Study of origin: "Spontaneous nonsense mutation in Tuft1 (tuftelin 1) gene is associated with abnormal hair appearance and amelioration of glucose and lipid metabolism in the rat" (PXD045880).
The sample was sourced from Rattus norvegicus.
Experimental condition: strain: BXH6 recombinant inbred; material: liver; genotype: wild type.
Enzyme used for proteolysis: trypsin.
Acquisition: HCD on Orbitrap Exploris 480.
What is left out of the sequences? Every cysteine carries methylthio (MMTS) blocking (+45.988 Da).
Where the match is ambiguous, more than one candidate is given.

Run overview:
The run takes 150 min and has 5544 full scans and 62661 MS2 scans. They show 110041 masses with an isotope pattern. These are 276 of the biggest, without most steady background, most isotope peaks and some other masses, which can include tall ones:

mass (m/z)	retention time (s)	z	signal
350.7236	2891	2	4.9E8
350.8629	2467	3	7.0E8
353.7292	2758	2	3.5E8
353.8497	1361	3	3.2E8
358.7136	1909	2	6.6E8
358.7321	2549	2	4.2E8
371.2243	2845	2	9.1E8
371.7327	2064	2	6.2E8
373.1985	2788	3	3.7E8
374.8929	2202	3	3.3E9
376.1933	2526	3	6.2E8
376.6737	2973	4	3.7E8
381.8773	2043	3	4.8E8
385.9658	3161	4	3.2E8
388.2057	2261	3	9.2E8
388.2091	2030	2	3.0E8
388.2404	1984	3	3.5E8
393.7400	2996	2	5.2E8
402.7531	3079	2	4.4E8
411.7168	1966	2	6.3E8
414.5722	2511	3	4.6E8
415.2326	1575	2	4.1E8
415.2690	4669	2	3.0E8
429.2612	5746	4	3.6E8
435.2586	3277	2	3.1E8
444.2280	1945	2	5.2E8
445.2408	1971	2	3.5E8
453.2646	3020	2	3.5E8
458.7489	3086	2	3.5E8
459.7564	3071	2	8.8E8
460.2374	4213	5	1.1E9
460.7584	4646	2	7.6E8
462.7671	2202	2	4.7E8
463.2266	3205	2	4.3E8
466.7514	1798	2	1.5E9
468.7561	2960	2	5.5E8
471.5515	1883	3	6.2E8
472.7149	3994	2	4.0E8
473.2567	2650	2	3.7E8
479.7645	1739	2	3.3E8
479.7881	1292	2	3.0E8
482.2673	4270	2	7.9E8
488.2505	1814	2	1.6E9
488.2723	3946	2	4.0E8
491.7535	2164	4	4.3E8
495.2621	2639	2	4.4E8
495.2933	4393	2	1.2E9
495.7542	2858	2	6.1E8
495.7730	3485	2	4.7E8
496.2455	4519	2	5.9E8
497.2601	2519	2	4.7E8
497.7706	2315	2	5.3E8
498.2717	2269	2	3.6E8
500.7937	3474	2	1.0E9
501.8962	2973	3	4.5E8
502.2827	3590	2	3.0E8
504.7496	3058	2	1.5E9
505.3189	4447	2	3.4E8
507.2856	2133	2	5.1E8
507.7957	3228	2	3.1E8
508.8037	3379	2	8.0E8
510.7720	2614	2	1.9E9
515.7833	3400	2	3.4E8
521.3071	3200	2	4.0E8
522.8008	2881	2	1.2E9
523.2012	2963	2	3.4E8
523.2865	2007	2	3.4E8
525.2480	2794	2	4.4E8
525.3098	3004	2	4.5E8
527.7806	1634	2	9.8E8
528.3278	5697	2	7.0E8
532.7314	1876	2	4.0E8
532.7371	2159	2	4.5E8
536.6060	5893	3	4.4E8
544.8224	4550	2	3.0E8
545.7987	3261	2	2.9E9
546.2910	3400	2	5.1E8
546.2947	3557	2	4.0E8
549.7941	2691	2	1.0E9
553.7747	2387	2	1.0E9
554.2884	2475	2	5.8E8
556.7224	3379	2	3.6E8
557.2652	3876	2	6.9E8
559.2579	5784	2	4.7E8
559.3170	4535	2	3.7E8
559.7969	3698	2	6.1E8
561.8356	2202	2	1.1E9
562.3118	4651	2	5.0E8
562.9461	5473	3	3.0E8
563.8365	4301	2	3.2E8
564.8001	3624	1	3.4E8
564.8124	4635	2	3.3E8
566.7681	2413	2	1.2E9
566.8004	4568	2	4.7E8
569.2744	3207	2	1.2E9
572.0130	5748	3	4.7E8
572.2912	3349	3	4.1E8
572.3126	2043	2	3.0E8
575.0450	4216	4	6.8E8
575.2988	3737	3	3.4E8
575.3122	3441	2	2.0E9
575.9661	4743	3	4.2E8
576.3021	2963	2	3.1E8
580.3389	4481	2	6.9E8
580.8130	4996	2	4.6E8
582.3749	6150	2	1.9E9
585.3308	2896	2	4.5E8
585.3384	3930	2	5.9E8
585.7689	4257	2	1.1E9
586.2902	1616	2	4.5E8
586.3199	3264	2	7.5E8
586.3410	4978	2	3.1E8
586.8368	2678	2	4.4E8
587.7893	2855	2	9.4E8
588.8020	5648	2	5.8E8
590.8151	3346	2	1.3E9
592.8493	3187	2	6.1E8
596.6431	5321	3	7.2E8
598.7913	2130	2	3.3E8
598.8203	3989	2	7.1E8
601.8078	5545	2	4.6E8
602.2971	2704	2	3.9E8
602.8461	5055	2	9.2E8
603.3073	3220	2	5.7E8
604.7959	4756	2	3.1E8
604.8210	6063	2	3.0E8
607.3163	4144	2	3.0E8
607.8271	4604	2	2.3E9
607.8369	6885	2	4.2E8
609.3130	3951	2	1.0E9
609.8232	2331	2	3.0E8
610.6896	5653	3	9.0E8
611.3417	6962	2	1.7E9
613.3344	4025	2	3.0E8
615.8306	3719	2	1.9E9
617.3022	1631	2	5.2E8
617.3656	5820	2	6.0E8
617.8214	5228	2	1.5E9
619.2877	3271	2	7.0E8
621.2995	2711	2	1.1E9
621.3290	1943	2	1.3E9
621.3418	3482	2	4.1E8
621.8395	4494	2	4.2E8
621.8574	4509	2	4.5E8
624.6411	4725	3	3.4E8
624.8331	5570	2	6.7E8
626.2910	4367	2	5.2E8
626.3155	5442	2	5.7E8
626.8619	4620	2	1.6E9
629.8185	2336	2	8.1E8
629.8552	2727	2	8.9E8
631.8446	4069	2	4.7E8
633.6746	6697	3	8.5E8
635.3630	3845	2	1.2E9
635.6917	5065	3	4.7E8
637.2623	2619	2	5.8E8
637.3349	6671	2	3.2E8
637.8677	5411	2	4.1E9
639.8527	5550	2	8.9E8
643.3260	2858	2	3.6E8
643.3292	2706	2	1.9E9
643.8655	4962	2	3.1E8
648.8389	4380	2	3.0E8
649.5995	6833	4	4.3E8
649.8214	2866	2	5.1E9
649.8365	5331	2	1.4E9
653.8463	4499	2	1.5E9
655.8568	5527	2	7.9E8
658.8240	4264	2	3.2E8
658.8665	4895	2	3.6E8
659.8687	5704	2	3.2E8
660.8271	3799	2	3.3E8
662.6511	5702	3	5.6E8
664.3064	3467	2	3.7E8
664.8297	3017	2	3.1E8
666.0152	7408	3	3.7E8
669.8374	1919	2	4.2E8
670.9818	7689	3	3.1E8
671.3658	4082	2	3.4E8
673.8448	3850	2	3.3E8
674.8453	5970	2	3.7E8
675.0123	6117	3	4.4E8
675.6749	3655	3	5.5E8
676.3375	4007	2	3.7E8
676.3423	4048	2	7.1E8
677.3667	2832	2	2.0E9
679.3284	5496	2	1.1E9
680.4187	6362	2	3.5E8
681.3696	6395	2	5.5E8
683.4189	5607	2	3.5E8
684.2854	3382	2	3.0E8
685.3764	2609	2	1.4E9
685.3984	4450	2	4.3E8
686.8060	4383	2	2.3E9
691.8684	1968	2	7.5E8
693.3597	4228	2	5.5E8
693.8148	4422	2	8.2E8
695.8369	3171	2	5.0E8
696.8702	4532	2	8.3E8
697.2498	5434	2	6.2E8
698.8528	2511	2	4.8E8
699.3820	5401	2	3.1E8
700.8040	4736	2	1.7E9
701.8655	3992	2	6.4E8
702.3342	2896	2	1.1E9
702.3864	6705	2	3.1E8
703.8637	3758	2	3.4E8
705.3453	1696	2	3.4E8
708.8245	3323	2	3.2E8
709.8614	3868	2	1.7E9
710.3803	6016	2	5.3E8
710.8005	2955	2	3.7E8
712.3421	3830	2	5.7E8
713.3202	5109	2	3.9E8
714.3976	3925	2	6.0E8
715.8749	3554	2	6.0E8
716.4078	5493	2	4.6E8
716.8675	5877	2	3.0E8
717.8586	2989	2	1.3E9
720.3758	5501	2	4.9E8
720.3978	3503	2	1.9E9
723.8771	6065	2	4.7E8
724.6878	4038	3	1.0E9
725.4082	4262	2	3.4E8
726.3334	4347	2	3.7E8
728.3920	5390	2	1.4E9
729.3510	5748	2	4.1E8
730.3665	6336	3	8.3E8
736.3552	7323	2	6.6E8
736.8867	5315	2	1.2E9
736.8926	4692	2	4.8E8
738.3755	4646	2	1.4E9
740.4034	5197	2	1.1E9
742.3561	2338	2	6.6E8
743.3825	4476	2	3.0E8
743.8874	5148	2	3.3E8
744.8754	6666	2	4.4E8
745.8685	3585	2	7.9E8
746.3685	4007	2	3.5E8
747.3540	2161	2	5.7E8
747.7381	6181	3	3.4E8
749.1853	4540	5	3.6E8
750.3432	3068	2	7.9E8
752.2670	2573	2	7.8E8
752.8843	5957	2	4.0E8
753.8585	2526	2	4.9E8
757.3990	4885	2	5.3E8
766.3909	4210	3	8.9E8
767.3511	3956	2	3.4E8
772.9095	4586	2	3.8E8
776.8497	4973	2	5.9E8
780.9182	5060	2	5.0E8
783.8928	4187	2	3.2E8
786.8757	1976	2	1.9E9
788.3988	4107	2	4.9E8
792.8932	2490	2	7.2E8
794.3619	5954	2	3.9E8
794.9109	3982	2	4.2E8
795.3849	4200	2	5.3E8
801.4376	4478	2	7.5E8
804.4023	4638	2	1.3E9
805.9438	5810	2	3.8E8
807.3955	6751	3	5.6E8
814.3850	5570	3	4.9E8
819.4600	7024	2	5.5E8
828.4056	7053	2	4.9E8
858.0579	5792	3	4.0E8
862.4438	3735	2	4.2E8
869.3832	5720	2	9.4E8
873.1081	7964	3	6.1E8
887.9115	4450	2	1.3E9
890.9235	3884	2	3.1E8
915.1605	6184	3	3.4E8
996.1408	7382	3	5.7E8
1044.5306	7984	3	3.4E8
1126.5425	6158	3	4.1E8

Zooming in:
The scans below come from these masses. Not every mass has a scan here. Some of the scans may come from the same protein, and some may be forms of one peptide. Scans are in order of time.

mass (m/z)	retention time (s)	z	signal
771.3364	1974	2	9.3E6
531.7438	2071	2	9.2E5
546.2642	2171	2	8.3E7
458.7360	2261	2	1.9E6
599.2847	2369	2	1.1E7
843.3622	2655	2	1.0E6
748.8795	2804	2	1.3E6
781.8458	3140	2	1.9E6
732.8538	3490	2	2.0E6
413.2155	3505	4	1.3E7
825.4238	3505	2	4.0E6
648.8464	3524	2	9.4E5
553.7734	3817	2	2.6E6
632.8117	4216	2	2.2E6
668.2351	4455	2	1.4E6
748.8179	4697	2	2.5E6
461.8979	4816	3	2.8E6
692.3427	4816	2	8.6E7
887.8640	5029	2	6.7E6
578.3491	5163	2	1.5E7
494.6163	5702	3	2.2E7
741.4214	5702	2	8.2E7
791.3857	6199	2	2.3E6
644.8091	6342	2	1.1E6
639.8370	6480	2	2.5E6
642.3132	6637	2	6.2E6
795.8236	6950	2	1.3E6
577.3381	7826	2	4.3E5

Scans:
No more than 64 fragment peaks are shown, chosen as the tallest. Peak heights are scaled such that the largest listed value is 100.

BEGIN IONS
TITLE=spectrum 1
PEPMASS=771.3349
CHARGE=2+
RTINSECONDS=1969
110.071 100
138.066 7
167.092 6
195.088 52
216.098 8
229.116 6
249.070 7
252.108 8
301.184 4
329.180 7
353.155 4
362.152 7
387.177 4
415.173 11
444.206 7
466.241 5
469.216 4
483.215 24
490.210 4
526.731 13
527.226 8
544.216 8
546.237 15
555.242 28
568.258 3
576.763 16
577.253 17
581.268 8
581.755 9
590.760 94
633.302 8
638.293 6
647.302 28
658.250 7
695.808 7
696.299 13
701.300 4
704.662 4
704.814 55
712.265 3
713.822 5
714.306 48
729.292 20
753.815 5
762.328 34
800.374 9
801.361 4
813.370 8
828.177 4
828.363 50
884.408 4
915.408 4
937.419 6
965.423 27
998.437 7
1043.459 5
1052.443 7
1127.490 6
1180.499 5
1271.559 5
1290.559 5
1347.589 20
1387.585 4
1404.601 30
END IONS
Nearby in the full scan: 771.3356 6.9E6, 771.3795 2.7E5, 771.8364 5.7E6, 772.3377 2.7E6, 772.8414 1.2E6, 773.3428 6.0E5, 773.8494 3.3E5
Rank 1: HGGYENAVHSGALDD
Assignment confidence: secure
Protein: T-complex protein 1 subunit alpha (Tcp1, P28480)
Marked peaks: Imm-H = 110.071, a2 = 167.092, b2 = 195.088, SGA internal = 216.098, LD internal = 229.116, y2 = 249.070, b3 = 252.108, SGAL internal = 329.180, HSGA internal = 353.155, y3 = 362.152, a4 = 387.177, b4 = 415.173, b9²⁺ = 483.215, y5 = 490.210, b10²⁺ = 526.731, b5 = 544.216, b11-H2O²⁺ = 546.237, b11²⁺ = 555.242, y6 = 577.253, b12-H2O²⁺ = 581.755, b12²⁺ = 590.760, b13-H2O²⁺ = 638.293, b13²⁺ = 647.302, b6 = 658.250, b14-H2O²⁺ = 695.808, y7-H2O = 696.299, a7 = 701.300, b14²⁺ = 704.814, b7-NH3 = 712.265, y7 = 714.306, b7 = 729.292, parent-H2O²⁺ = 762.328, a8 = 800.374, y8 = 813.370, b8 = 828.363, y9 = 884.408, b9 = 965.423, y10 = 998.437, b10 = 1052.443, y11 = 1127.490, b12 = 1180.499, y12 = 1290.559, y13 = 1347.589, y14-NH3 = 1387.585, y14 = 1404.601

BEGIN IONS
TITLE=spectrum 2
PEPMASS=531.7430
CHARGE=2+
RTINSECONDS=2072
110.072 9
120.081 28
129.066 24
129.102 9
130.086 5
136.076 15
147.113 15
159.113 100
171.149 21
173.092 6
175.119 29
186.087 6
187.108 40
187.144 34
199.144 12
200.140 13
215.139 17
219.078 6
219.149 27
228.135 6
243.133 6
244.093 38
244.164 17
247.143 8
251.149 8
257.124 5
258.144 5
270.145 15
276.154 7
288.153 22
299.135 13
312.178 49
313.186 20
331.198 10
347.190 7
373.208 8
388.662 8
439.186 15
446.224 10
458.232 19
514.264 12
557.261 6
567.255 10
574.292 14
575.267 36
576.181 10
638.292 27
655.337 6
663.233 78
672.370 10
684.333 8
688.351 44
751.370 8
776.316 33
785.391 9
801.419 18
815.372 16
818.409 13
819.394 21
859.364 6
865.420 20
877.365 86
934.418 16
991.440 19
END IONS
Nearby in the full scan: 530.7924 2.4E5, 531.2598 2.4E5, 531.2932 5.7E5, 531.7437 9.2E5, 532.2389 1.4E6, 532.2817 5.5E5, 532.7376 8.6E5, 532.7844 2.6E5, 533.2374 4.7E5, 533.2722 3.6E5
Rank 1: AGDMLEDSPK
Assignment confidence: secure
Protein: Hepatoma-derived growth factor (Hdgf, Q8VHK7)
Marked peaks: b2 = 129.066, y1-H2O = 129.102, y1-NH3 = 130.086, y1 = 147.113, b3 = 244.093, y2 = 244.164, y3-H2O = 313.186, y3 = 331.198, y4 = 446.224, y5-H2O = 557.261, y5 = 575.267, y6 = 688.351, y7 = 819.394, y8 = 934.418, y9 = 991.440

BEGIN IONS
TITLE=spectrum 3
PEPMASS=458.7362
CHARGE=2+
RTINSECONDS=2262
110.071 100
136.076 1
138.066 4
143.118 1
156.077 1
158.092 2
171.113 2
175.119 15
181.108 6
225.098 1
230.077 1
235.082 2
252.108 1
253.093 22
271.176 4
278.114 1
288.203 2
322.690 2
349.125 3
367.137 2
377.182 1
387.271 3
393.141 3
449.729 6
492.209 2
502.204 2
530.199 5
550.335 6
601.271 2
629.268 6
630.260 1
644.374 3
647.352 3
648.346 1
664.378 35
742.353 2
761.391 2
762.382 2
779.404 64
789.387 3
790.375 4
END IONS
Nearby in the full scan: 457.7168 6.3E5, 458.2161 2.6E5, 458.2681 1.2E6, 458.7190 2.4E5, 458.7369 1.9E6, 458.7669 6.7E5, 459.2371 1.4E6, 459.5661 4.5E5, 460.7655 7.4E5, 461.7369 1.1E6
Rank 1: HSRCVIR
Assignment confidence: uncertain
Next best: HSRCIVR, outside chance
These differ by one swap of neighbours.
Marked peaks, assuming the first: Imm-H = 110.071, y1-NH3 = 158.092, y1 = 175.119, b2 = 225.098, y2-NH3 = 271.176, y2 = 288.203, y3 = 387.271, SRC internal = 393.141, parent-H2O²⁺ = 449.729, SRCV internal = 492.209, a4 = 502.204, b4 = 530.199, a5 = 601.271, b5 = 629.268, b6 = 742.353, y6-H2O = 761.391, y6-NH3 = 762.382, y6 = 779.404

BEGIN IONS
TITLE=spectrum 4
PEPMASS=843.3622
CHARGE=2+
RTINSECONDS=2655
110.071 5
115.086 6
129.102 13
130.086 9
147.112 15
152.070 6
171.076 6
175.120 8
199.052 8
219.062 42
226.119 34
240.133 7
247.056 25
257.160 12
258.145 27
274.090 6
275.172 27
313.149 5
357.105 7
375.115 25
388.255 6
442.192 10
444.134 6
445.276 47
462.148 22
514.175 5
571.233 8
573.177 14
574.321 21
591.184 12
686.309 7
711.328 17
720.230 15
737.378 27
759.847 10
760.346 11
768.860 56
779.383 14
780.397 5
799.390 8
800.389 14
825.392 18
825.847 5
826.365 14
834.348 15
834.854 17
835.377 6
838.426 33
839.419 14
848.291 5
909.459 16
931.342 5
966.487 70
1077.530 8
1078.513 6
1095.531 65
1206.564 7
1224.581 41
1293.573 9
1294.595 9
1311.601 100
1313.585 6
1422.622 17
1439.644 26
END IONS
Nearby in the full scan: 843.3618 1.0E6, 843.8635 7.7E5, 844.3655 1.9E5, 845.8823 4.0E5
Rank 1: CPQSEEGATYEGIQK
Assignment confidence: secure
Protein: Cytosolic 10-formyltetrahydrofolate dehydrogenase (Aldh1l1, P28037)
Marked peaks: y1-H2O = 129.102, y1-NH3 = 130.086, y1 = 147.112, a2 = 219.062, PQ internal = 226.119, b2 = 247.056, y2-H2O = 257.160, y2-NH3 = 258.145, y2 = 275.172, PQS internal = 313.149, b3-H2O = 357.105, b3 = 375.115, y3 = 388.255, PQSE internal = 442.192, b4-H2O = 444.134, y4 = 445.276, b4 = 462.148, PQSEE internal = 571.233, b5-H2O = 573.177, y5 = 574.321, b5 = 591.184, y13-H2O²⁺ = 711.328, b6 = 720.230, y6 = 737.378, y14-H2O²⁺ = 759.847, y14-NH3²⁺ = 760.346, y14²⁺ = 768.860, parent-H2O²⁺ = 834.348, parent-NH3²⁺ = 834.854, y7 = 838.426, b8 = 848.291, y8 = 909.459, y9 = 966.487, y10-H2O = 1077.530, y10-NH3 = 1078.513, y10 = 1095.531, y11-H2O = 1206.564, y11 = 1224.581, y12-H2O = 1293.573, y12-NH3 = 1294.595, y12 = 1311.601, y13-NH3 = 1422.622, y13 = 1439.644

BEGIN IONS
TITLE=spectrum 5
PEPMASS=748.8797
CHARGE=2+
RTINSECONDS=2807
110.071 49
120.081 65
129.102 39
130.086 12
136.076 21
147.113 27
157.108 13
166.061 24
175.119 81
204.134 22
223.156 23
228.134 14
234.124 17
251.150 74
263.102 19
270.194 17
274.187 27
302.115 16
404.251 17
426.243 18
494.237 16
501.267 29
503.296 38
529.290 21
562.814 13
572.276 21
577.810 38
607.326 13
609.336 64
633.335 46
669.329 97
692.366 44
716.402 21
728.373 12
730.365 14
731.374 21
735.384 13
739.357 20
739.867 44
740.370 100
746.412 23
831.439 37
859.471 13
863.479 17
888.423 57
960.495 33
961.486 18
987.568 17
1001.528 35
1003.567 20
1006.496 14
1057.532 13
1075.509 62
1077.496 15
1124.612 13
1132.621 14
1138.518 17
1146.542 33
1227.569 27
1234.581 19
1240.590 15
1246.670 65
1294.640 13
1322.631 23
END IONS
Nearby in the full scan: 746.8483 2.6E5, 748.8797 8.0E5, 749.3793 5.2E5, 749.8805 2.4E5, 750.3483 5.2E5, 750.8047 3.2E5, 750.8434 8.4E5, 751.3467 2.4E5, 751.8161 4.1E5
Rank 1: RLPYNEDSYLAR
Assignment confidence: probable
Protein: Fatty acid desaturase 6 (Fads6, D3ZEE9)
Marked peaks: Imm-Y = 136.076, y1-H2O = 157.108, y1 = 175.119, b2 = 270.194, y5 = 609.336, parent-H2O²⁺ = 739.867, parent-NH3²⁺ = 740.370, b7 = 888.423, b9 = 1138.518, y10 = 1227.569, b10-NH3 = 1234.581, a11 = 1294.640, b11 = 1322.631

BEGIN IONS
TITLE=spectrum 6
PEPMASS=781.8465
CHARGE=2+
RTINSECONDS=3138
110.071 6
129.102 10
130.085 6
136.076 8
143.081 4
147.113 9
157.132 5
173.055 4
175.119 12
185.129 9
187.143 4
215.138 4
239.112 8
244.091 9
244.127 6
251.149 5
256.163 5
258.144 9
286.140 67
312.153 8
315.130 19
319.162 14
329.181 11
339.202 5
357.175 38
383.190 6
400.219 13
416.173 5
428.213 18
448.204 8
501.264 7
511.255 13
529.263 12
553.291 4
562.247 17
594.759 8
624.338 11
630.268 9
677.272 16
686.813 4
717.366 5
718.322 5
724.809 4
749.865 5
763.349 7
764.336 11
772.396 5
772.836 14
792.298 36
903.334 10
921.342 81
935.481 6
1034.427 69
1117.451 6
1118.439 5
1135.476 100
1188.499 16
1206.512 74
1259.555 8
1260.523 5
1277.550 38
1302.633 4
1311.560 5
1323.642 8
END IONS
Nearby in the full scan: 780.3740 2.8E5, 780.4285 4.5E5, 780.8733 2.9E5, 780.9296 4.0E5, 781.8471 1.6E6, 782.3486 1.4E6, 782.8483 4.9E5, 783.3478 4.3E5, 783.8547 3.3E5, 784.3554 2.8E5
Rank 1: GDIAATLEDDNEGDK
Assignment confidence: secure
Protein: Eukaryotic translation initiation factor 5B (Eif5b, B2GUV7)
Marked peaks: y1-H2O = 129.102, y1-NH3 = 130.085, AA internal = 143.081, y1 = 147.113, IA-CO internal = 157.132, b2 = 173.055, IA internal = 185.129, TL-CO internal = 187.143, TL internal = 215.138, NE internal = 244.091, y2-H2O = 244.127, IAA internal = 256.163, a3 = 258.144, b3 = 286.140, y3 = 319.162, a4 = 329.181, b4 = 357.175, a5 = 400.219, b5 = 428.213, y4 = 448.204, a6 = 501.264, b6-H2O = 511.255, b6 = 529.263, y5 = 562.247, y11-H2O²⁺ = 594.759, b7-H2O = 624.338, y12-H2O²⁺ = 630.268, y6 = 677.272, y13-H2O²⁺ = 686.813, parent-H2O²⁺ = 772.836, y7 = 792.298, y8-H2O = 903.334, y8 = 921.342, y9 = 1034.427, y10-NH3 = 1118.439, y10 = 1135.476, y11-H2O = 1188.499, y11 = 1206.512, y12-NH3 = 1260.523, y12 = 1277.550

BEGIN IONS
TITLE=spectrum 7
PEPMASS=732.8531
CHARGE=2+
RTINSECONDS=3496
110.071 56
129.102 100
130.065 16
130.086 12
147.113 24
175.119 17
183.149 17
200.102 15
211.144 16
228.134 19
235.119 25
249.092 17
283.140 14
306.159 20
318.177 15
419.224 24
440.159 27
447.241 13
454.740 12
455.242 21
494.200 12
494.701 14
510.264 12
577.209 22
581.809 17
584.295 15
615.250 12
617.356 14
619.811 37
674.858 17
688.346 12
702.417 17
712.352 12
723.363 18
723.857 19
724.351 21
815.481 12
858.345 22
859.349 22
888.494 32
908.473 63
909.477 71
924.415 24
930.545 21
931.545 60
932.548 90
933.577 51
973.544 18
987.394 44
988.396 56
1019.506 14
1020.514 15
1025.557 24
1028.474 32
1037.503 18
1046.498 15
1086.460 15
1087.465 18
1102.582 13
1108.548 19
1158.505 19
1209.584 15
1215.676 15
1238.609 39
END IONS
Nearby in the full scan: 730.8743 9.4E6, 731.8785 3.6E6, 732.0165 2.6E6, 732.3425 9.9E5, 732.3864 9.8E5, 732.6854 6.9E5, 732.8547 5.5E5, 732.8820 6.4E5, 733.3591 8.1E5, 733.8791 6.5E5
Rank 1: [Acetyl]-MEHHWGLITGNK
Assignment confidence: probable
Protein: von Willebrand factor A domain-containing protein 5A (Vwa5a, Q75WE7)
Marked peaks: Imm-H = 110.071, y1-H2O = 129.102, y1-NH3 = 130.086, y1 = 147.113, y3 = 318.177, y4 = 419.224, b3 = 440.159, y10²⁺ = 581.809, y7 = 702.417, parent-H2O²⁺ = 723.857, parent-NH3²⁺ = 724.351, y8 = 888.494, y9 = 1025.557, b8-H2O = 1028.474, b8 = 1046.498

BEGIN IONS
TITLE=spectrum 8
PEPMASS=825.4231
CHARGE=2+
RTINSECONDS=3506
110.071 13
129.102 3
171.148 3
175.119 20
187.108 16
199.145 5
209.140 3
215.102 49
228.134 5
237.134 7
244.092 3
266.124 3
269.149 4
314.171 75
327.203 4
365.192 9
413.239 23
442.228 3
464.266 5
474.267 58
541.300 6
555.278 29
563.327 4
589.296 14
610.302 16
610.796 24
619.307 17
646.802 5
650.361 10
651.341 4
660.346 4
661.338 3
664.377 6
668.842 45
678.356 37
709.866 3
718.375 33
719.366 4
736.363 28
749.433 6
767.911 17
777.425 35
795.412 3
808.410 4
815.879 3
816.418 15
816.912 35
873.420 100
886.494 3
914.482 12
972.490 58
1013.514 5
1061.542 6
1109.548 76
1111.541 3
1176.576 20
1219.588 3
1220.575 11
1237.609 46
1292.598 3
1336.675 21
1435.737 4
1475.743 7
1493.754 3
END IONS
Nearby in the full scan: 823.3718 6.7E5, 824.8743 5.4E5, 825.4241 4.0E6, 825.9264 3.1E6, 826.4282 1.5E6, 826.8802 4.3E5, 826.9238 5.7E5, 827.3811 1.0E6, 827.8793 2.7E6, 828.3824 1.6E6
Rank 1: DVVVQHVHFDGLER
Assignment confidence: secure
Protein: Sorting and assembly machinery component 50 homolog (Samm50, Q6AXV4)
Marked peaks: Imm-H = 110.071, VV-CO internal = 171.148, y1 = 175.119, a2 = 187.108, VV internal = 199.145, HV-CO internal = 209.140, b2 = 215.102, VQ internal = 228.134, HV internal = 237.134, QH internal = 266.124, b3 = 314.171, VVQ internal = 327.203, VQH internal = 365.192, b4 = 413.239, y4 = 474.267, b5 = 541.300, y9²⁺ = 555.278, y5 = 589.296, y10-H2O²⁺ = 610.302, y10-NH3²⁺ = 610.796, y10²⁺ = 619.307, a6 = 650.361, b6-H2O = 660.346, y11²⁺ = 668.842, b6 = 678.356, y12-NH3²⁺ = 709.866, y12²⁺ = 718.375, y6 = 736.363, a7 = 749.433, y13²⁺ = 767.911, b7 = 777.425, parent-H2O²⁺ = 816.418, parent-NH3²⁺ = 816.912, y7 = 873.420, a8 = 886.494, b8 = 914.482, y8 = 972.490, y9 = 1109.548, b10 = 1176.576, y10-H2O = 1219.588, y10-NH3 = 1220.575, y10 = 1237.609, y11 = 1336.675, y12 = 1435.737

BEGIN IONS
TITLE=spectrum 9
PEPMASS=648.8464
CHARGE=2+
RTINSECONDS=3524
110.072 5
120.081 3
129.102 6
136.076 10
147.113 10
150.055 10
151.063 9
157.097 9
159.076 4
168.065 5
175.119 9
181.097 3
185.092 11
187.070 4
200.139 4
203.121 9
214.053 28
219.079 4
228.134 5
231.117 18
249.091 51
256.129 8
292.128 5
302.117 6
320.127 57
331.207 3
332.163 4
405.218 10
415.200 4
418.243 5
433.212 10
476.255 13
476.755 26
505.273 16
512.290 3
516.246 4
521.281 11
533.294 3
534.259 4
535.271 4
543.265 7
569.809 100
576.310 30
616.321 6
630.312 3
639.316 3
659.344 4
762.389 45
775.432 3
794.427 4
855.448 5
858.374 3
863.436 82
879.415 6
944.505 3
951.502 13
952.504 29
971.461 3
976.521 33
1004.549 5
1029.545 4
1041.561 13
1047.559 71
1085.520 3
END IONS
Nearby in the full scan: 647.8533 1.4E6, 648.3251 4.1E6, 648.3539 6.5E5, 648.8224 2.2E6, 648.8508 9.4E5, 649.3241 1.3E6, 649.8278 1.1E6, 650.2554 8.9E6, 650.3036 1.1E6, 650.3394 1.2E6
Rank 1: SAPPGDGAAEALLK
Assignment confidence: probable
Protein: Fatty acid desaturase 6 (Fads6, D3ZEE9)
Marked peaks: y1-H2O = 129.102, y1 = 147.113, b2 = 159.076, a3 = 228.134, b3 = 256.129, y11²⁺ = 521.281, y12²⁺ = 569.809, y10 = 944.505, y11 = 1041.561
Likely co-fragmented peptide: TM[Oxidation]ALTWASSGVR, 2+, precursor 648.33. Ions: y1 = 175.119, b2 = 249.091, b3 = 320.127, y3 = 331.207, y4 = 418.243, b4 = 433.212, y5 = 505.273, b5 = 534.259, y6 = 576.310, y7 = 762.389, y8 = 863.436, y9 = 976.521, y10 = 1047.559

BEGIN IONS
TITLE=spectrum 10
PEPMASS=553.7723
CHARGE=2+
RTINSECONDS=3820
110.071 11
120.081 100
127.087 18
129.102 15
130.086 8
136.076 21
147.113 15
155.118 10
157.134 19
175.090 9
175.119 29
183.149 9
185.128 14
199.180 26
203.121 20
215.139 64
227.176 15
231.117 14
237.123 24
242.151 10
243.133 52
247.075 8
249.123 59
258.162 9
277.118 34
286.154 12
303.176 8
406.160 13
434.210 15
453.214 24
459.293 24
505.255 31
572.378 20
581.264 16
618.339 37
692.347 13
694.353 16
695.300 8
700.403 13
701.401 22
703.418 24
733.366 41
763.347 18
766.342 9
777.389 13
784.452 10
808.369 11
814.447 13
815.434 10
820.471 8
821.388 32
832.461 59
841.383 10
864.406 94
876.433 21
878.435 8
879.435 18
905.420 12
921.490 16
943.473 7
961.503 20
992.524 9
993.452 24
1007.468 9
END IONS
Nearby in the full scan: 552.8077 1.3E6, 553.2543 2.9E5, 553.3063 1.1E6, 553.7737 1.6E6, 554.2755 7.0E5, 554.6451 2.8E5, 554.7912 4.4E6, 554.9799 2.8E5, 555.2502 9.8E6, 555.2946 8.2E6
Rank 1: LEMDLAMQR
Assignment confidence: secure
Protein: E3 ubiquitin-protein ligase TRIM21 (Trim21, D4ACF2)
Marked peaks: y1 = 175.119, a2 = 215.139, b2 = 243.133, y2-NH3 = 286.154, y2 = 303.176, y4 = 505.255, y5 = 618.339, y6 = 733.366, y7 = 864.406, y8 = 993.452

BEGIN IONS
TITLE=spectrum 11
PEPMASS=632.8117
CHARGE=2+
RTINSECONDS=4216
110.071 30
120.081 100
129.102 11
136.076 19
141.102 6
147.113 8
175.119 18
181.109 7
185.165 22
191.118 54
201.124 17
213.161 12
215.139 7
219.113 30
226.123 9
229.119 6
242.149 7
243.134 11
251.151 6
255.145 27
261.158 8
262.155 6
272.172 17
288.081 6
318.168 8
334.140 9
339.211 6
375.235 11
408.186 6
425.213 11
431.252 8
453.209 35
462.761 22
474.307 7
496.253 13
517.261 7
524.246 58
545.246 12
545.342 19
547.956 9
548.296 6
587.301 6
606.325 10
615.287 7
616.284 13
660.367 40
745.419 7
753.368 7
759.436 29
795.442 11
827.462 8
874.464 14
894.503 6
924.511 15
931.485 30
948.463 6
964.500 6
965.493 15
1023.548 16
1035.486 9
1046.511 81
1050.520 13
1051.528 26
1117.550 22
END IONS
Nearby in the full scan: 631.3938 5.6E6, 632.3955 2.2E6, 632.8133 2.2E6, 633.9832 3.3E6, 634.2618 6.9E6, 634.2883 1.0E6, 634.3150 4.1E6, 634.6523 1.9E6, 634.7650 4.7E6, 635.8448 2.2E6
Rank 1: FADGDVDAVLSR
Assignment confidence: secure
Protein: Cytosolic 10-formyltetrahydrofolate dehydrogenase (Aldh1l1, P28037)
Marked peaks: Imm-F = 120.081, y1 = 175.119, VL-CO internal = 185.165, a2 = 191.118, LS internal = 201.124, VL internal = 213.161, b2 = 219.113, DGD internal = 288.081, b3 = 334.140, y3 = 375.235, y4 = 474.307, y5 = 545.342, y6 = 660.367, y7 = 759.436, y8 = 874.464, y9 = 931.485, y10 = 1046.511, y11 = 1117.550

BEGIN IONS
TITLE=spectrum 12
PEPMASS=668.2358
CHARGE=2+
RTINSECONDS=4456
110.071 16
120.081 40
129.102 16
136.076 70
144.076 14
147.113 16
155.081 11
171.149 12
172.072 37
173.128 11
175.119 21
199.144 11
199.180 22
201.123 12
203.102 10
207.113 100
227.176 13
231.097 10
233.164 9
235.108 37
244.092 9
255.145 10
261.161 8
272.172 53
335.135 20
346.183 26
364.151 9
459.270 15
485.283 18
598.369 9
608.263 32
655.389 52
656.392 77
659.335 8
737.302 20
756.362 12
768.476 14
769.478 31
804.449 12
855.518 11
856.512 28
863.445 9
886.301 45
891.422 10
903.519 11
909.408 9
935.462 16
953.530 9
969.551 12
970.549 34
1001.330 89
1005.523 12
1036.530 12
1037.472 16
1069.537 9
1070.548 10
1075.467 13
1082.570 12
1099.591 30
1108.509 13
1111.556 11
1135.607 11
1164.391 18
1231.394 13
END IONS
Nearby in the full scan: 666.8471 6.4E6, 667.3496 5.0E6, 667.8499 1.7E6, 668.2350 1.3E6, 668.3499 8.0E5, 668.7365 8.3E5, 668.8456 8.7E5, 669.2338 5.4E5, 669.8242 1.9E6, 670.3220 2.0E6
Rank 1: NGYDCECLGGGR
Assignment confidence: secure
Protein: 14 kDa phosphohistidine phosphatase (Phpt1, A6JT83)
Marked peaks: Imm-Y = 136.076, a2 = 144.076, b2 = 172.072, y1 = 175.119, b3 = 335.135, y4 = 346.183, y5 = 459.270, y6 = 608.263, y7 = 737.302, y8 = 886.301, y9 = 1001.330, y10 = 1164.391
Likely co-fragmented peptide: SFENSLGINVPR, 2+, precursor 666.85. Ions: b2 = 235.108, y2 = 272.172, b3 = 364.151, y4 = 485.283, y5 = 598.369, y6 = 655.389, y7 = 768.476, y9 = 969.551

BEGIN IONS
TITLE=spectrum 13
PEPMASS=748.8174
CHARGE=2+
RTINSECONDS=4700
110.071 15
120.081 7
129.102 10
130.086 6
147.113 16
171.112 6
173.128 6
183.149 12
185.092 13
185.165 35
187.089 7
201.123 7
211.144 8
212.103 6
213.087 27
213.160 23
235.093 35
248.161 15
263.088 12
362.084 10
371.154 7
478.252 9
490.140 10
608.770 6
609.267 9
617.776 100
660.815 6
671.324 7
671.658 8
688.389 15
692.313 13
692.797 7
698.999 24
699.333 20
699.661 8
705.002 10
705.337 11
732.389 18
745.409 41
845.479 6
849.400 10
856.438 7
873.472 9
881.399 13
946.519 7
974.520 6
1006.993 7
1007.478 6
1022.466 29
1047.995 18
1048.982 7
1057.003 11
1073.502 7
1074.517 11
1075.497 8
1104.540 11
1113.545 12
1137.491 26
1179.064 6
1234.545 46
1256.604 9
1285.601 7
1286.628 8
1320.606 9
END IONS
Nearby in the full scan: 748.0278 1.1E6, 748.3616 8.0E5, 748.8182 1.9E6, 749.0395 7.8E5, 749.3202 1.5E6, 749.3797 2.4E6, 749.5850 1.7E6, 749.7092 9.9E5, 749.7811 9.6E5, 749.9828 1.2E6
Rank 1: ICPDCQGPLTETK
Assignment confidence: secure
Protein: Probable proline--tRNA ligase, mitochondrial (Pars2, Q5M7W7)
Marked peaks: y1-H2O = 129.102, y1-NH3 = 130.086, y1 = 147.113, PL-CO internal = 183.149, PD-CO internal = 185.092, PL internal = 211.144, PD internal = 213.087, a2 = 235.093, y2 = 248.161, b2 = 263.088, CPD internal = 362.084, y4 = 478.252, PDCQ internal = 490.140, y11-H2O²⁺ = 608.770, y11-NH3²⁺ = 609.267, y11²⁺ = 617.776, y6 = 688.389, y7 = 745.409, y8-NH3 = 856.438, y8 = 873.472, y9 = 1022.466, y10 = 1137.491, y11 = 1234.545

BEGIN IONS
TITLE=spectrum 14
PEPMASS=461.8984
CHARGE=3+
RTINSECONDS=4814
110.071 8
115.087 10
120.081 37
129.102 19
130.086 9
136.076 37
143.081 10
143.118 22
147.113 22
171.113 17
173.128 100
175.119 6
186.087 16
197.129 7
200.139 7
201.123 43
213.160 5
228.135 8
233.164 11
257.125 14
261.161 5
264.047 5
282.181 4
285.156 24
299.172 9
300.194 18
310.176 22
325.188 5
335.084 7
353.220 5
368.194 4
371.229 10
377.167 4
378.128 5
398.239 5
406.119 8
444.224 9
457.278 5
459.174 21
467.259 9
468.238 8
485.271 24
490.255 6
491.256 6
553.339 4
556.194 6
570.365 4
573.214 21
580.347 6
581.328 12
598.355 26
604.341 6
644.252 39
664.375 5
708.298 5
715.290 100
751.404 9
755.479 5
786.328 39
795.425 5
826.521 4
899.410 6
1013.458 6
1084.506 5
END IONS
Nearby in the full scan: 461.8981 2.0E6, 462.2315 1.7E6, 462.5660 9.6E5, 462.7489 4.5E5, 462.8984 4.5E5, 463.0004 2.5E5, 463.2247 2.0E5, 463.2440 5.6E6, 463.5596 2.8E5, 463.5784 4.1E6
Rank 1: SLVANLAAANCYK
Assignment confidence: secure
Protein: Adenosine kinase (Adk, Q64640)
Marked peaks: AA-CO internal = 115.087, y1-H2O = 129.102, y1-NH3 = 130.086, Imm-Y = 136.076, AA internal = 143.081, VA-CO internal = 143.118, y1 = 147.113, VA internal = 171.113, a2 = 173.128, AN internal = 186.087, NL-CO internal = 200.139, b2 = 201.123, LV internal = 213.160, NL internal = 228.135, AAN internal = 257.125, NC internal = 264.047, b3-H2O = 282.181, VAN internal = 285.156, ANL internal = 299.172, b3 = 300.194, y2 = 310.176, ANC internal = 335.084, b4-H2O = 353.220, b4 = 371.229, LVAN internal = 398.239, AANC internal = 406.119, a5 = 457.278, y3 = 459.174, b5-H2O = 467.259, b5 = 485.271, y4-NH3 = 556.194, a6 = 570.365, y4 = 573.214, b6-H2O = 580.347, b6-NH3 = 581.328, b6 = 598.355, y5 = 644.252, y6 = 715.290, y7 = 786.328, y8 = 899.410, y9 = 1013.458

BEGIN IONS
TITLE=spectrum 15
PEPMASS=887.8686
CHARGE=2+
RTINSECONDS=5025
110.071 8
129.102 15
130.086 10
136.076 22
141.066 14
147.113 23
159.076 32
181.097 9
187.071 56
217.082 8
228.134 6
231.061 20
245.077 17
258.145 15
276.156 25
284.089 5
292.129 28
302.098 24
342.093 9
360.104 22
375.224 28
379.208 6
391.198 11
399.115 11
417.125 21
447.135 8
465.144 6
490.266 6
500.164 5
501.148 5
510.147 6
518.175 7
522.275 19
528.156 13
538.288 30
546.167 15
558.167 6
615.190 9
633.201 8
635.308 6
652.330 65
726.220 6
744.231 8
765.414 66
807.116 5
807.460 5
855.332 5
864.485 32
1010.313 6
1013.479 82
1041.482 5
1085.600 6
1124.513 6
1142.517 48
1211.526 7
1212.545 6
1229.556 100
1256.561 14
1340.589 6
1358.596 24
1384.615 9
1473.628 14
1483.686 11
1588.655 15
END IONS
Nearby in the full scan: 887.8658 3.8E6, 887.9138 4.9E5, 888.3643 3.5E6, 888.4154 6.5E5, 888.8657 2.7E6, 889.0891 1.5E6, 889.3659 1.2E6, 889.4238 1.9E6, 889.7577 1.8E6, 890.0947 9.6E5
Rank 1: GEDDESECVINYVEK
Assignment confidence: secure
Protein: Cytosolic 10-formyltetrahydrofolate dehydrogenase (Aldh1l1, P28037)
Marked peaks: y1-H2O = 129.102, y1-NH3 = 130.086, Imm-Y = 136.076, y1 = 147.113, a2 = 159.076, b2 = 187.071, ES internal = 217.082, IN internal = 228.134, DD internal = 231.061, ED internal = 245.077, y2-H2O = 258.145, y2 = 276.156, b3-H2O = 284.089, b3 = 302.098, EDD-H2O internal = 342.093, EDD internal = 360.104, y3 = 375.224, INY internal = 391.198, b4-H2O = 399.115, b4 = 417.125, DDES internal = 447.135, SECV internal = 465.144, VINY internal = 490.266, a5 = 518.175, b5-H2O = 528.156, y4 = 538.288, b5 = 546.167, b6-H2O = 615.190, b6 = 633.201, y5-NH3 = 635.308, y5 = 652.330, b7-H2O = 744.231, y6 = 765.414, y7 = 864.485, b9 = 1010.313, y8 = 1013.479, y9-H2O = 1124.513, y9 = 1142.517, y10 = 1229.556, y11-H2O = 1340.589, y11 = 1358.596, y12 = 1473.628, y13 = 1588.655

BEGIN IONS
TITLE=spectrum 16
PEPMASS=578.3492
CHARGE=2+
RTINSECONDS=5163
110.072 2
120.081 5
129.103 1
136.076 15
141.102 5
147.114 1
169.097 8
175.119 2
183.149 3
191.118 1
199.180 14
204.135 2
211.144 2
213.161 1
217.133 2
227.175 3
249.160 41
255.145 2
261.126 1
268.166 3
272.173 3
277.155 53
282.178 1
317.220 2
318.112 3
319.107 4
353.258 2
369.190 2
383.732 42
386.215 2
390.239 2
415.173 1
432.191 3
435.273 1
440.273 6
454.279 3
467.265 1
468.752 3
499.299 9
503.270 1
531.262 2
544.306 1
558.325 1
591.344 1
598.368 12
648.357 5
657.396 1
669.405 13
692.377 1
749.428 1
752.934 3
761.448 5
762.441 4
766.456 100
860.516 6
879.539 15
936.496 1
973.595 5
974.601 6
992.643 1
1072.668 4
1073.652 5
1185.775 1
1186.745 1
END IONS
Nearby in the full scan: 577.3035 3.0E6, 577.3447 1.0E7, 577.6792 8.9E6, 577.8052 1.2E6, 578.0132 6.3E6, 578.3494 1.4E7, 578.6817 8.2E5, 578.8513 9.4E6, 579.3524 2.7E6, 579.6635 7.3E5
Rank 1: YLLPAVLNPR
Assignment confidence: secure
Protein: von Willebrand factor A domain-containing protein 5A (Vwa5a, Q75WE7)
Marked peaks: Imm-Y = 136.076, PA-CO internal = 141.102, PA internal = 169.097, y1 = 175.119, LP-CO internal = 183.149, LP internal = 211.144, VL internal = 213.161, a2 = 249.160, y2-NH3 = 255.145, PAV internal = 268.166, y2 = 272.173, b2 = 277.155, y3-NH3 = 369.190, y7²⁺ = 383.732, y3 = 386.215, b3 = 390.239, y8²⁺ = 440.273, y4 = 499.299, b5 = 558.325, y5 = 598.368, b6 = 657.396, y6 = 669.405, y7-NH3 = 749.428, y7 = 766.456, y8 = 879.539
Likely co-fragmented peptide: LLGNM[Oxidation]IVIVLGHHLGK, 3+, precursor 577.34. Ions: y1 = 147.114, y2 = 204.135, b2 = 227.175, y3 = 317.220, y4 = 454.279, y6 = 648.357, y9 = 973.595, y10 = 1072.668

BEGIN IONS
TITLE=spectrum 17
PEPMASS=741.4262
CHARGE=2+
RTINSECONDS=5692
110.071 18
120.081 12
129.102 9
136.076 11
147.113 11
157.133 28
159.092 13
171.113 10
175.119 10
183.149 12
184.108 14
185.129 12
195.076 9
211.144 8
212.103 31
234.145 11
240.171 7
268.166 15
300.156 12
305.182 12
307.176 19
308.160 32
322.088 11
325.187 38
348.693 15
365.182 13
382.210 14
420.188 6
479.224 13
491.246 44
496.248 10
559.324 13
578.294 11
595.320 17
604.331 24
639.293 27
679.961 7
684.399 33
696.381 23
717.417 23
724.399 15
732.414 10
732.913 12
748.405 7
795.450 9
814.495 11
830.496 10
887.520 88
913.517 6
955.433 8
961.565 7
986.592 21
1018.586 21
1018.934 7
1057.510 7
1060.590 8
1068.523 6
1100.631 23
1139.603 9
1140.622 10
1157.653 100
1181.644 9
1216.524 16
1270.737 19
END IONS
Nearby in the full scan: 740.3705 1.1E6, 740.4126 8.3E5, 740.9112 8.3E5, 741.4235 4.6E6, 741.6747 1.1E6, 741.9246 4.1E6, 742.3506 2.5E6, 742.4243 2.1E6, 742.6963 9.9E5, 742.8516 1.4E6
Rank 1: NPLGNVGLLIGEASK
Assignment confidence: secure
Protein: Very long-chain specific acyl-CoA dehydrogenase, mitochondrial (Acadvl, P45953)
Marked peaks: y1-H2O = 129.102, y1 = 147.113, LG internal = 171.113, PL-CO internal = 183.149, a2 = 184.108, b2-NH3 = 195.076, PL internal = 211.144, b2 = 212.103, y2 = 234.145, PLG internal = 268.166, IGE internal = 300.156, y3 = 305.182, b3-H2O = 307.176, b3-NH3 = 308.160, b3 = 325.187, b4-NH3 = 365.182, b4 = 382.210, b5-NH3 = 479.224, y5 = 491.246, b5 = 496.248, b6-NH3 = 578.294, b6 = 595.320, y6 = 604.331, y14²⁺ = 684.399, y7 = 717.417, parent-H2O²⁺ = 732.414, parent-NH3²⁺ = 732.913, b8-NH3 = 748.405, y8 = 830.496, y9 = 887.520, y10 = 986.592, y11 = 1100.631, y12-NH3 = 1140.622, y12 = 1157.653, y13 = 1270.737

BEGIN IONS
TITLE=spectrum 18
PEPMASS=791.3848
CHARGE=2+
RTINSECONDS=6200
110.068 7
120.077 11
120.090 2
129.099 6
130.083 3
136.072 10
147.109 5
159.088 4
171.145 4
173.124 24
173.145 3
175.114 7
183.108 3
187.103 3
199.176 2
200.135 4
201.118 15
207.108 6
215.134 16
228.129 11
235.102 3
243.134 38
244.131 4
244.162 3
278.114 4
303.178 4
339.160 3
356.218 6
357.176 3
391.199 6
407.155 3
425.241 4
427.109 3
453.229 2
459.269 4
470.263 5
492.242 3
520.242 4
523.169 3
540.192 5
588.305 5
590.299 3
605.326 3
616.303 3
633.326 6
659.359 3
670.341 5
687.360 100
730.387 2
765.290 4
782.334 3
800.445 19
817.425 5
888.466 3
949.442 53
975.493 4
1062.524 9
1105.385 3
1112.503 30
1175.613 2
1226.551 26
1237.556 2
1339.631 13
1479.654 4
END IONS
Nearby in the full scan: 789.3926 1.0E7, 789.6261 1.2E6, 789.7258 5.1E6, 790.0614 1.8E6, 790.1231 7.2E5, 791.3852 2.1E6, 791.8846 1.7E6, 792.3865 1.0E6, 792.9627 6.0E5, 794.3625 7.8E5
Rank 1: LELNYCIPMGVQR
Assignment confidence: secure
Protein: Sorting and assembly machinery component 50 homolog (Samm50, Q6AXV4)
Marked peaks: b2 = 243.134, NY internal = 278.114, y2 = 303.178, b3 = 356.218, ELN internal = 357.176, LNY internal = 391.199, NYC internal = 427.109, b4-NH3 = 453.229, y4 = 459.269, b4 = 470.263, ELNY internal = 520.242, LNYC internal = 540.192, a5 = 605.326, b5-NH3 = 616.303, b5 = 633.326, y6-NH3 = 670.341, y6 = 687.360, b6-NH3 = 765.290, y7 = 800.445, y8 = 949.442, y9 = 1112.503, y10 = 1226.551, y11 = 1339.631

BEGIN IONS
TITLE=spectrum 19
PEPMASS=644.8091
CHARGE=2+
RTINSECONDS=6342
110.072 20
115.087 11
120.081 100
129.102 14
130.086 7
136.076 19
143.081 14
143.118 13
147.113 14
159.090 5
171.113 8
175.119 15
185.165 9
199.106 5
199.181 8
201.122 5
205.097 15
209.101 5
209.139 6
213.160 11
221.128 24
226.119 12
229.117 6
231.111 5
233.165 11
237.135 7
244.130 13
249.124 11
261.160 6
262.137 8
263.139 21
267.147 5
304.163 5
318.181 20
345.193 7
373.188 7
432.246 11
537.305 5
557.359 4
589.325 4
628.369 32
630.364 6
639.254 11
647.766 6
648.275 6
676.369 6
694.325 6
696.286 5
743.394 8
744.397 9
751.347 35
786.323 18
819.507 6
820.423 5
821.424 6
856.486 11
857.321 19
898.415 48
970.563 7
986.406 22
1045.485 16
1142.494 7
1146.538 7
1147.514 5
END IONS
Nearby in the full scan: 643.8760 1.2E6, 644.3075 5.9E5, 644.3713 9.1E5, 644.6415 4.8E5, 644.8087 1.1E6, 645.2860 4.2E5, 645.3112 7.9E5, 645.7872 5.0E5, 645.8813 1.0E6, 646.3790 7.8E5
Rank 1: AATFFGCIGIDK
Assignment confidence: secure
Protein: Adenosine kinase (Adk, Q64640)
Marked peaks: a2 = 115.087, Imm-F = 120.081, y1-H2O = 129.102, y1-NH3 = 130.086, b2 = 143.081, y1 = 147.113, b3-H2O = 226.119, b3 = 244.130, y2 = 262.137, b4-H2O = 373.188, y4 = 432.246, y6 = 694.325, y7 = 751.347, y8 = 898.415, y9 = 1045.485, b11 = 1142.494, y10 = 1146.538

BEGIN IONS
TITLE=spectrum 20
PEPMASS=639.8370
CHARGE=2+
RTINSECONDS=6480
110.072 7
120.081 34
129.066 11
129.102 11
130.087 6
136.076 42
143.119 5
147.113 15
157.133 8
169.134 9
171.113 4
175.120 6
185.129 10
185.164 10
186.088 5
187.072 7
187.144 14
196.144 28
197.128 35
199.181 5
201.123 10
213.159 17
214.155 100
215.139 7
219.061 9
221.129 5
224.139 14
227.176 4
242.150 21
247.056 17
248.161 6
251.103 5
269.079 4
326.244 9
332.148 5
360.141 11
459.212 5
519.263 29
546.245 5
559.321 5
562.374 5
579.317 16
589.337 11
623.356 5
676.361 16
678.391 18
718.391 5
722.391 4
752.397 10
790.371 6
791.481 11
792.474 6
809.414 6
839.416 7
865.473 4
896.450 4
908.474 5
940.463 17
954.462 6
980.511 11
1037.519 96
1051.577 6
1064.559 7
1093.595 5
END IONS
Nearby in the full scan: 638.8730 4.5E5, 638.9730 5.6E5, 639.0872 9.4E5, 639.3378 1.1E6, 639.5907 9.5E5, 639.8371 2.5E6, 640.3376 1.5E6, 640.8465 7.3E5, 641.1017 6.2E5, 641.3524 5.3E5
Rank 1: QIPCIVSMLTK
Assignment confidence: secure
Protein: Caspase-3 (Casp3, P55213)
Marked peaks: y1-H2O = 129.102, y1-NH3 = 130.087, y1 = 147.113, IV-CO internal = 185.164, LT-CO internal = 187.144, LT-H2O internal = 197.128, IV internal = 213.159, a2 = 214.155, LT internal = 215.139, PC-CO internal = 219.061, b2-H2O = 224.139, b2 = 242.150, PC internal = 247.056, y2 = 248.161, IPC internal = 360.141, PCIV internal = 459.212, y9²⁺ = 519.263, PCIVS internal = 546.245, y5 = 579.317, y6 = 678.391, y8 = 940.463, y9 = 1037.519

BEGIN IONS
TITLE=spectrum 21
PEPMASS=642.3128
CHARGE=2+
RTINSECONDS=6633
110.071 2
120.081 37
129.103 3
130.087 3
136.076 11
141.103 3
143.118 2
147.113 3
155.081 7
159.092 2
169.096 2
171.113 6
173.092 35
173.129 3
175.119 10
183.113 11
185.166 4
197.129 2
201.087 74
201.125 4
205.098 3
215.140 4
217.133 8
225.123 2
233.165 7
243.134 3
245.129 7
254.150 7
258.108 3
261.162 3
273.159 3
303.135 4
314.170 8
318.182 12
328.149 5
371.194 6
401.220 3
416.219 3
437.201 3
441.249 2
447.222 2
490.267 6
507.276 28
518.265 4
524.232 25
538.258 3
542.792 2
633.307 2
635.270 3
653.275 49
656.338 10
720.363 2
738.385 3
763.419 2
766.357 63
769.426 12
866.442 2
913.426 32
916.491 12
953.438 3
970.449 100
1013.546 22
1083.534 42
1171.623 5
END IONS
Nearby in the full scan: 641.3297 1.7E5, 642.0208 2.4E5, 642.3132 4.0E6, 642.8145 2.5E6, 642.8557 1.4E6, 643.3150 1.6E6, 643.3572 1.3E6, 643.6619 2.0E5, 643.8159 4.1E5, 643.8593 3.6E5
Rank 1: AELGFLESCLR
Assignment confidence: secure
Protein: Geranylgeranyl transferase type-2 subunit alpha (Rabggta, Q08602)
Marked peaks: Imm-F = 120.081, LG-CO internal = 143.118, LG internal = 171.113, a2 = 173.092, y1 = 175.119, b2 = 201.087, GF internal = 205.098, EL-CO internal = 215.140, EL-H2O internal = 225.123, FL-CO internal = 233.165, EL internal = 243.134, FL internal = 261.162, b3 = 314.170, LGF internal = 318.182, b4 = 371.194, y3 = 437.201, ELGF internal = 447.222, a5 = 490.267, b5 = 518.265, y4 = 524.232, parent-H2O²⁺ = 633.307, y5-H2O = 635.270, y5 = 653.275, y6 = 766.357, y7 = 913.426, y8 = 970.449, y9 = 1083.534

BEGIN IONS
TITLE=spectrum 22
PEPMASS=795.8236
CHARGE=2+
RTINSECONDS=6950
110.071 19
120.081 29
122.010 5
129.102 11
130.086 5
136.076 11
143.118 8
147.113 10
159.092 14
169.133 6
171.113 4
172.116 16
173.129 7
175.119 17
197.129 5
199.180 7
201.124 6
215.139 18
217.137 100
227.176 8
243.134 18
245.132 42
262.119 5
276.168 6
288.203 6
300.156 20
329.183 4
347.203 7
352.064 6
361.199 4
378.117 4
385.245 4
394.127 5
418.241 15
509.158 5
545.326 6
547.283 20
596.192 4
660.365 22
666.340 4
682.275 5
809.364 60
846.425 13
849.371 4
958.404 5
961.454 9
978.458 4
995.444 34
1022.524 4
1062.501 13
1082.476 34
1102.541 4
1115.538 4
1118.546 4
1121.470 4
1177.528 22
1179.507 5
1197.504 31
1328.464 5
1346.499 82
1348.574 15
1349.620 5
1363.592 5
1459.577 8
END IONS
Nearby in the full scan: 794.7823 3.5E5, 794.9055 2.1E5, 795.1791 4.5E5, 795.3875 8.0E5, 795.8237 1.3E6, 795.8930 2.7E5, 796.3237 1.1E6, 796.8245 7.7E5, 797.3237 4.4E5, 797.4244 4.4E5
Rank 1: MLCDSWCIEAATR
Assignment confidence: probable
Protein: Very long-chain specific acyl-CoA dehydrogenase, mitochondrial (Acadvl, P45953)
Marked peaks: Imm-W = 159.092, y1 = 175.119, a2 = 217.137, b2 = 245.132, y2 = 276.168, y3 = 347.203, CDS internal = 352.064, LCD internal = 378.117, b3 = 394.127, y4 = 418.241, b4 = 509.158, y5 = 547.283, b5 = 596.192, y6 = 660.365, y7 = 809.364, y8 = 995.444, y9 = 1082.476, y10 = 1197.504, y11 = 1346.499, y12 = 1459.577
Likely co-fragmented peptide: LEGLDTDWDALWR, 2+, precursor 795.39. Ions: b2 = 243.134, b3 = 300.156, y2 = 361.199, y6 = 846.425, y7 = 961.454, y8 = 1062.501, y9 = 1177.528

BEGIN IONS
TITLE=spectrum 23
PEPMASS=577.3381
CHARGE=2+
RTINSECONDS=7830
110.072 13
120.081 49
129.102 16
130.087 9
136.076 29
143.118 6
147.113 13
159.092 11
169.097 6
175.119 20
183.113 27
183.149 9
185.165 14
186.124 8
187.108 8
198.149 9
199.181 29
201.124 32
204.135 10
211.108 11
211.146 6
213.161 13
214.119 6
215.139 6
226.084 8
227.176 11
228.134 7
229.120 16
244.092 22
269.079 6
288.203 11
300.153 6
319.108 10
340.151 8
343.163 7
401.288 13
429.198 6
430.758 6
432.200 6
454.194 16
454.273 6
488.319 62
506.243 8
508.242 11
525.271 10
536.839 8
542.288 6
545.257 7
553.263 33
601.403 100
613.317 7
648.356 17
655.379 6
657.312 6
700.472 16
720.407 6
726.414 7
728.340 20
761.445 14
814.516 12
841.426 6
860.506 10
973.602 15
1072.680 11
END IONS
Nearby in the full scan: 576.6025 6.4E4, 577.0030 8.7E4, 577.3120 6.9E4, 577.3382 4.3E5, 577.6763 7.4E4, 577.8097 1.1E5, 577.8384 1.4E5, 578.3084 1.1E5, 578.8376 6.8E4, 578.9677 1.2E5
Rank 1: [Gln->pyro-Glu]-QVENVLSLLR
Assignment confidence: probable
Protein: Adenine nucleotide translocase lysine methyltransferase (Antkmt, A6HD52)
Marked peaks: y1 = 175.119, a2 = 183.113, b2 = 211.108, y2 = 288.203, b3 = 340.151, VEN internal = 343.163, y3 = 401.288, b4 = 454.194, y4 = 488.319, a5 = 525.271, b5 = 553.263, y5 = 601.403, y6 = 700.472, y7 = 814.516

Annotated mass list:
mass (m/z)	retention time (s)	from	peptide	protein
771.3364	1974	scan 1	HGGYENAVHSGALDD	Tcp1
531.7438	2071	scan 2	AGDMLEDSPK	Hdgf
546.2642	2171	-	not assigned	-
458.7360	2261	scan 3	HSRCVIR (only a guess)	-
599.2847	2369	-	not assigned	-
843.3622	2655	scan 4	CPQSEEGATYEGIQK	Aldh1l1
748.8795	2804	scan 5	RLPYNEDSYLAR	Fads6
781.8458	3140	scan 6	GDIAATLEDDNEGDK	Eif5b
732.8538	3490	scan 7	[Acetyl]-MEHHWGLITGNK	Vwa5a
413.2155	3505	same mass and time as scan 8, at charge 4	DVVVQHVHFDGLER	Samm50
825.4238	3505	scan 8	DVVVQHVHFDGLER	Samm50
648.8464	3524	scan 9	SAPPGDGAAEALLK	Fads6
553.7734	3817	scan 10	LEMDLAMQR	Trim21
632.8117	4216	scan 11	FADGDVDAVLSR	Aldh1l1
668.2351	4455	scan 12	NGYDCECLGGGR	Phpt1
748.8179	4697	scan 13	ICPDCQGPLTETK	Pars2
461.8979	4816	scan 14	SLVANLAAANCYK	Adk
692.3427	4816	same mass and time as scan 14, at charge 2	SLVANLAAANCYK	Adk
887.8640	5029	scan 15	GEDDESECVINYVEK	Aldh1l1
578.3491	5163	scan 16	YLLPAVLNPR	Vwa5a
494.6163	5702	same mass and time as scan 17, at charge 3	NPLGNVGLLIGEASK	Acadvl
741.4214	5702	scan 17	NPLGNVGLLIGEASK	Acadvl
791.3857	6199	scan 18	LELNYCIPMGVQR	Samm50
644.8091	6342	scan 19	AATFFGCIGIDK	Adk
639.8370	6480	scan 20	QIPCIVSMLTK	Casp3
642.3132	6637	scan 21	AELGFLESCLR	Rabggta
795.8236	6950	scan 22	MLCDSWCIEAATR	Acadvl
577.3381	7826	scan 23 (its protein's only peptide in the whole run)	[Gln->pyro-Glu]-QVENVLSLLR	Antkmt (rests on one peptide)

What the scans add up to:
- Scans 4, 11 and 15: 3 peptides of Cytosolic 10-formyltetrahydrofolate dehydrogenase (Aldh1l1, P28037). These scans cover residues 191-205, 397-411 and 815-826 of its 902 residues.
- Scans 5 and 9: 2 peptides of Fatty acid desaturase 6 (Fads6, D3ZEE9). These scans cover residues 6-19 and 306-317 of its 342 residues.
- Scans 7 and 16: 2 peptides of von Willebrand factor A domain-containing protein 5A (Vwa5a, Q75WE7). These scans cover residues 1-12 and 143-152 of its 822 residues.
- Scans 8 and 18: 2 peptides of Sorting and assembly machinery component 50 homolog (Samm50, Q6AXV4). These scans cover residues 44-57 and 440-452 of its 469 residues.
- Scans 14 and 19: 2 peptides of Adenosine kinase (Adk, Q64640). These scans cover residues 99-110 and 149-161 of its 361 residues.
- Scans 17 and 22: 2 peptides of Very long-chain specific acyl-CoA dehydrogenase, mitochondrial (Acadvl, P45953). These scans cover residues 493-507 and 601-613 of its 655 residues.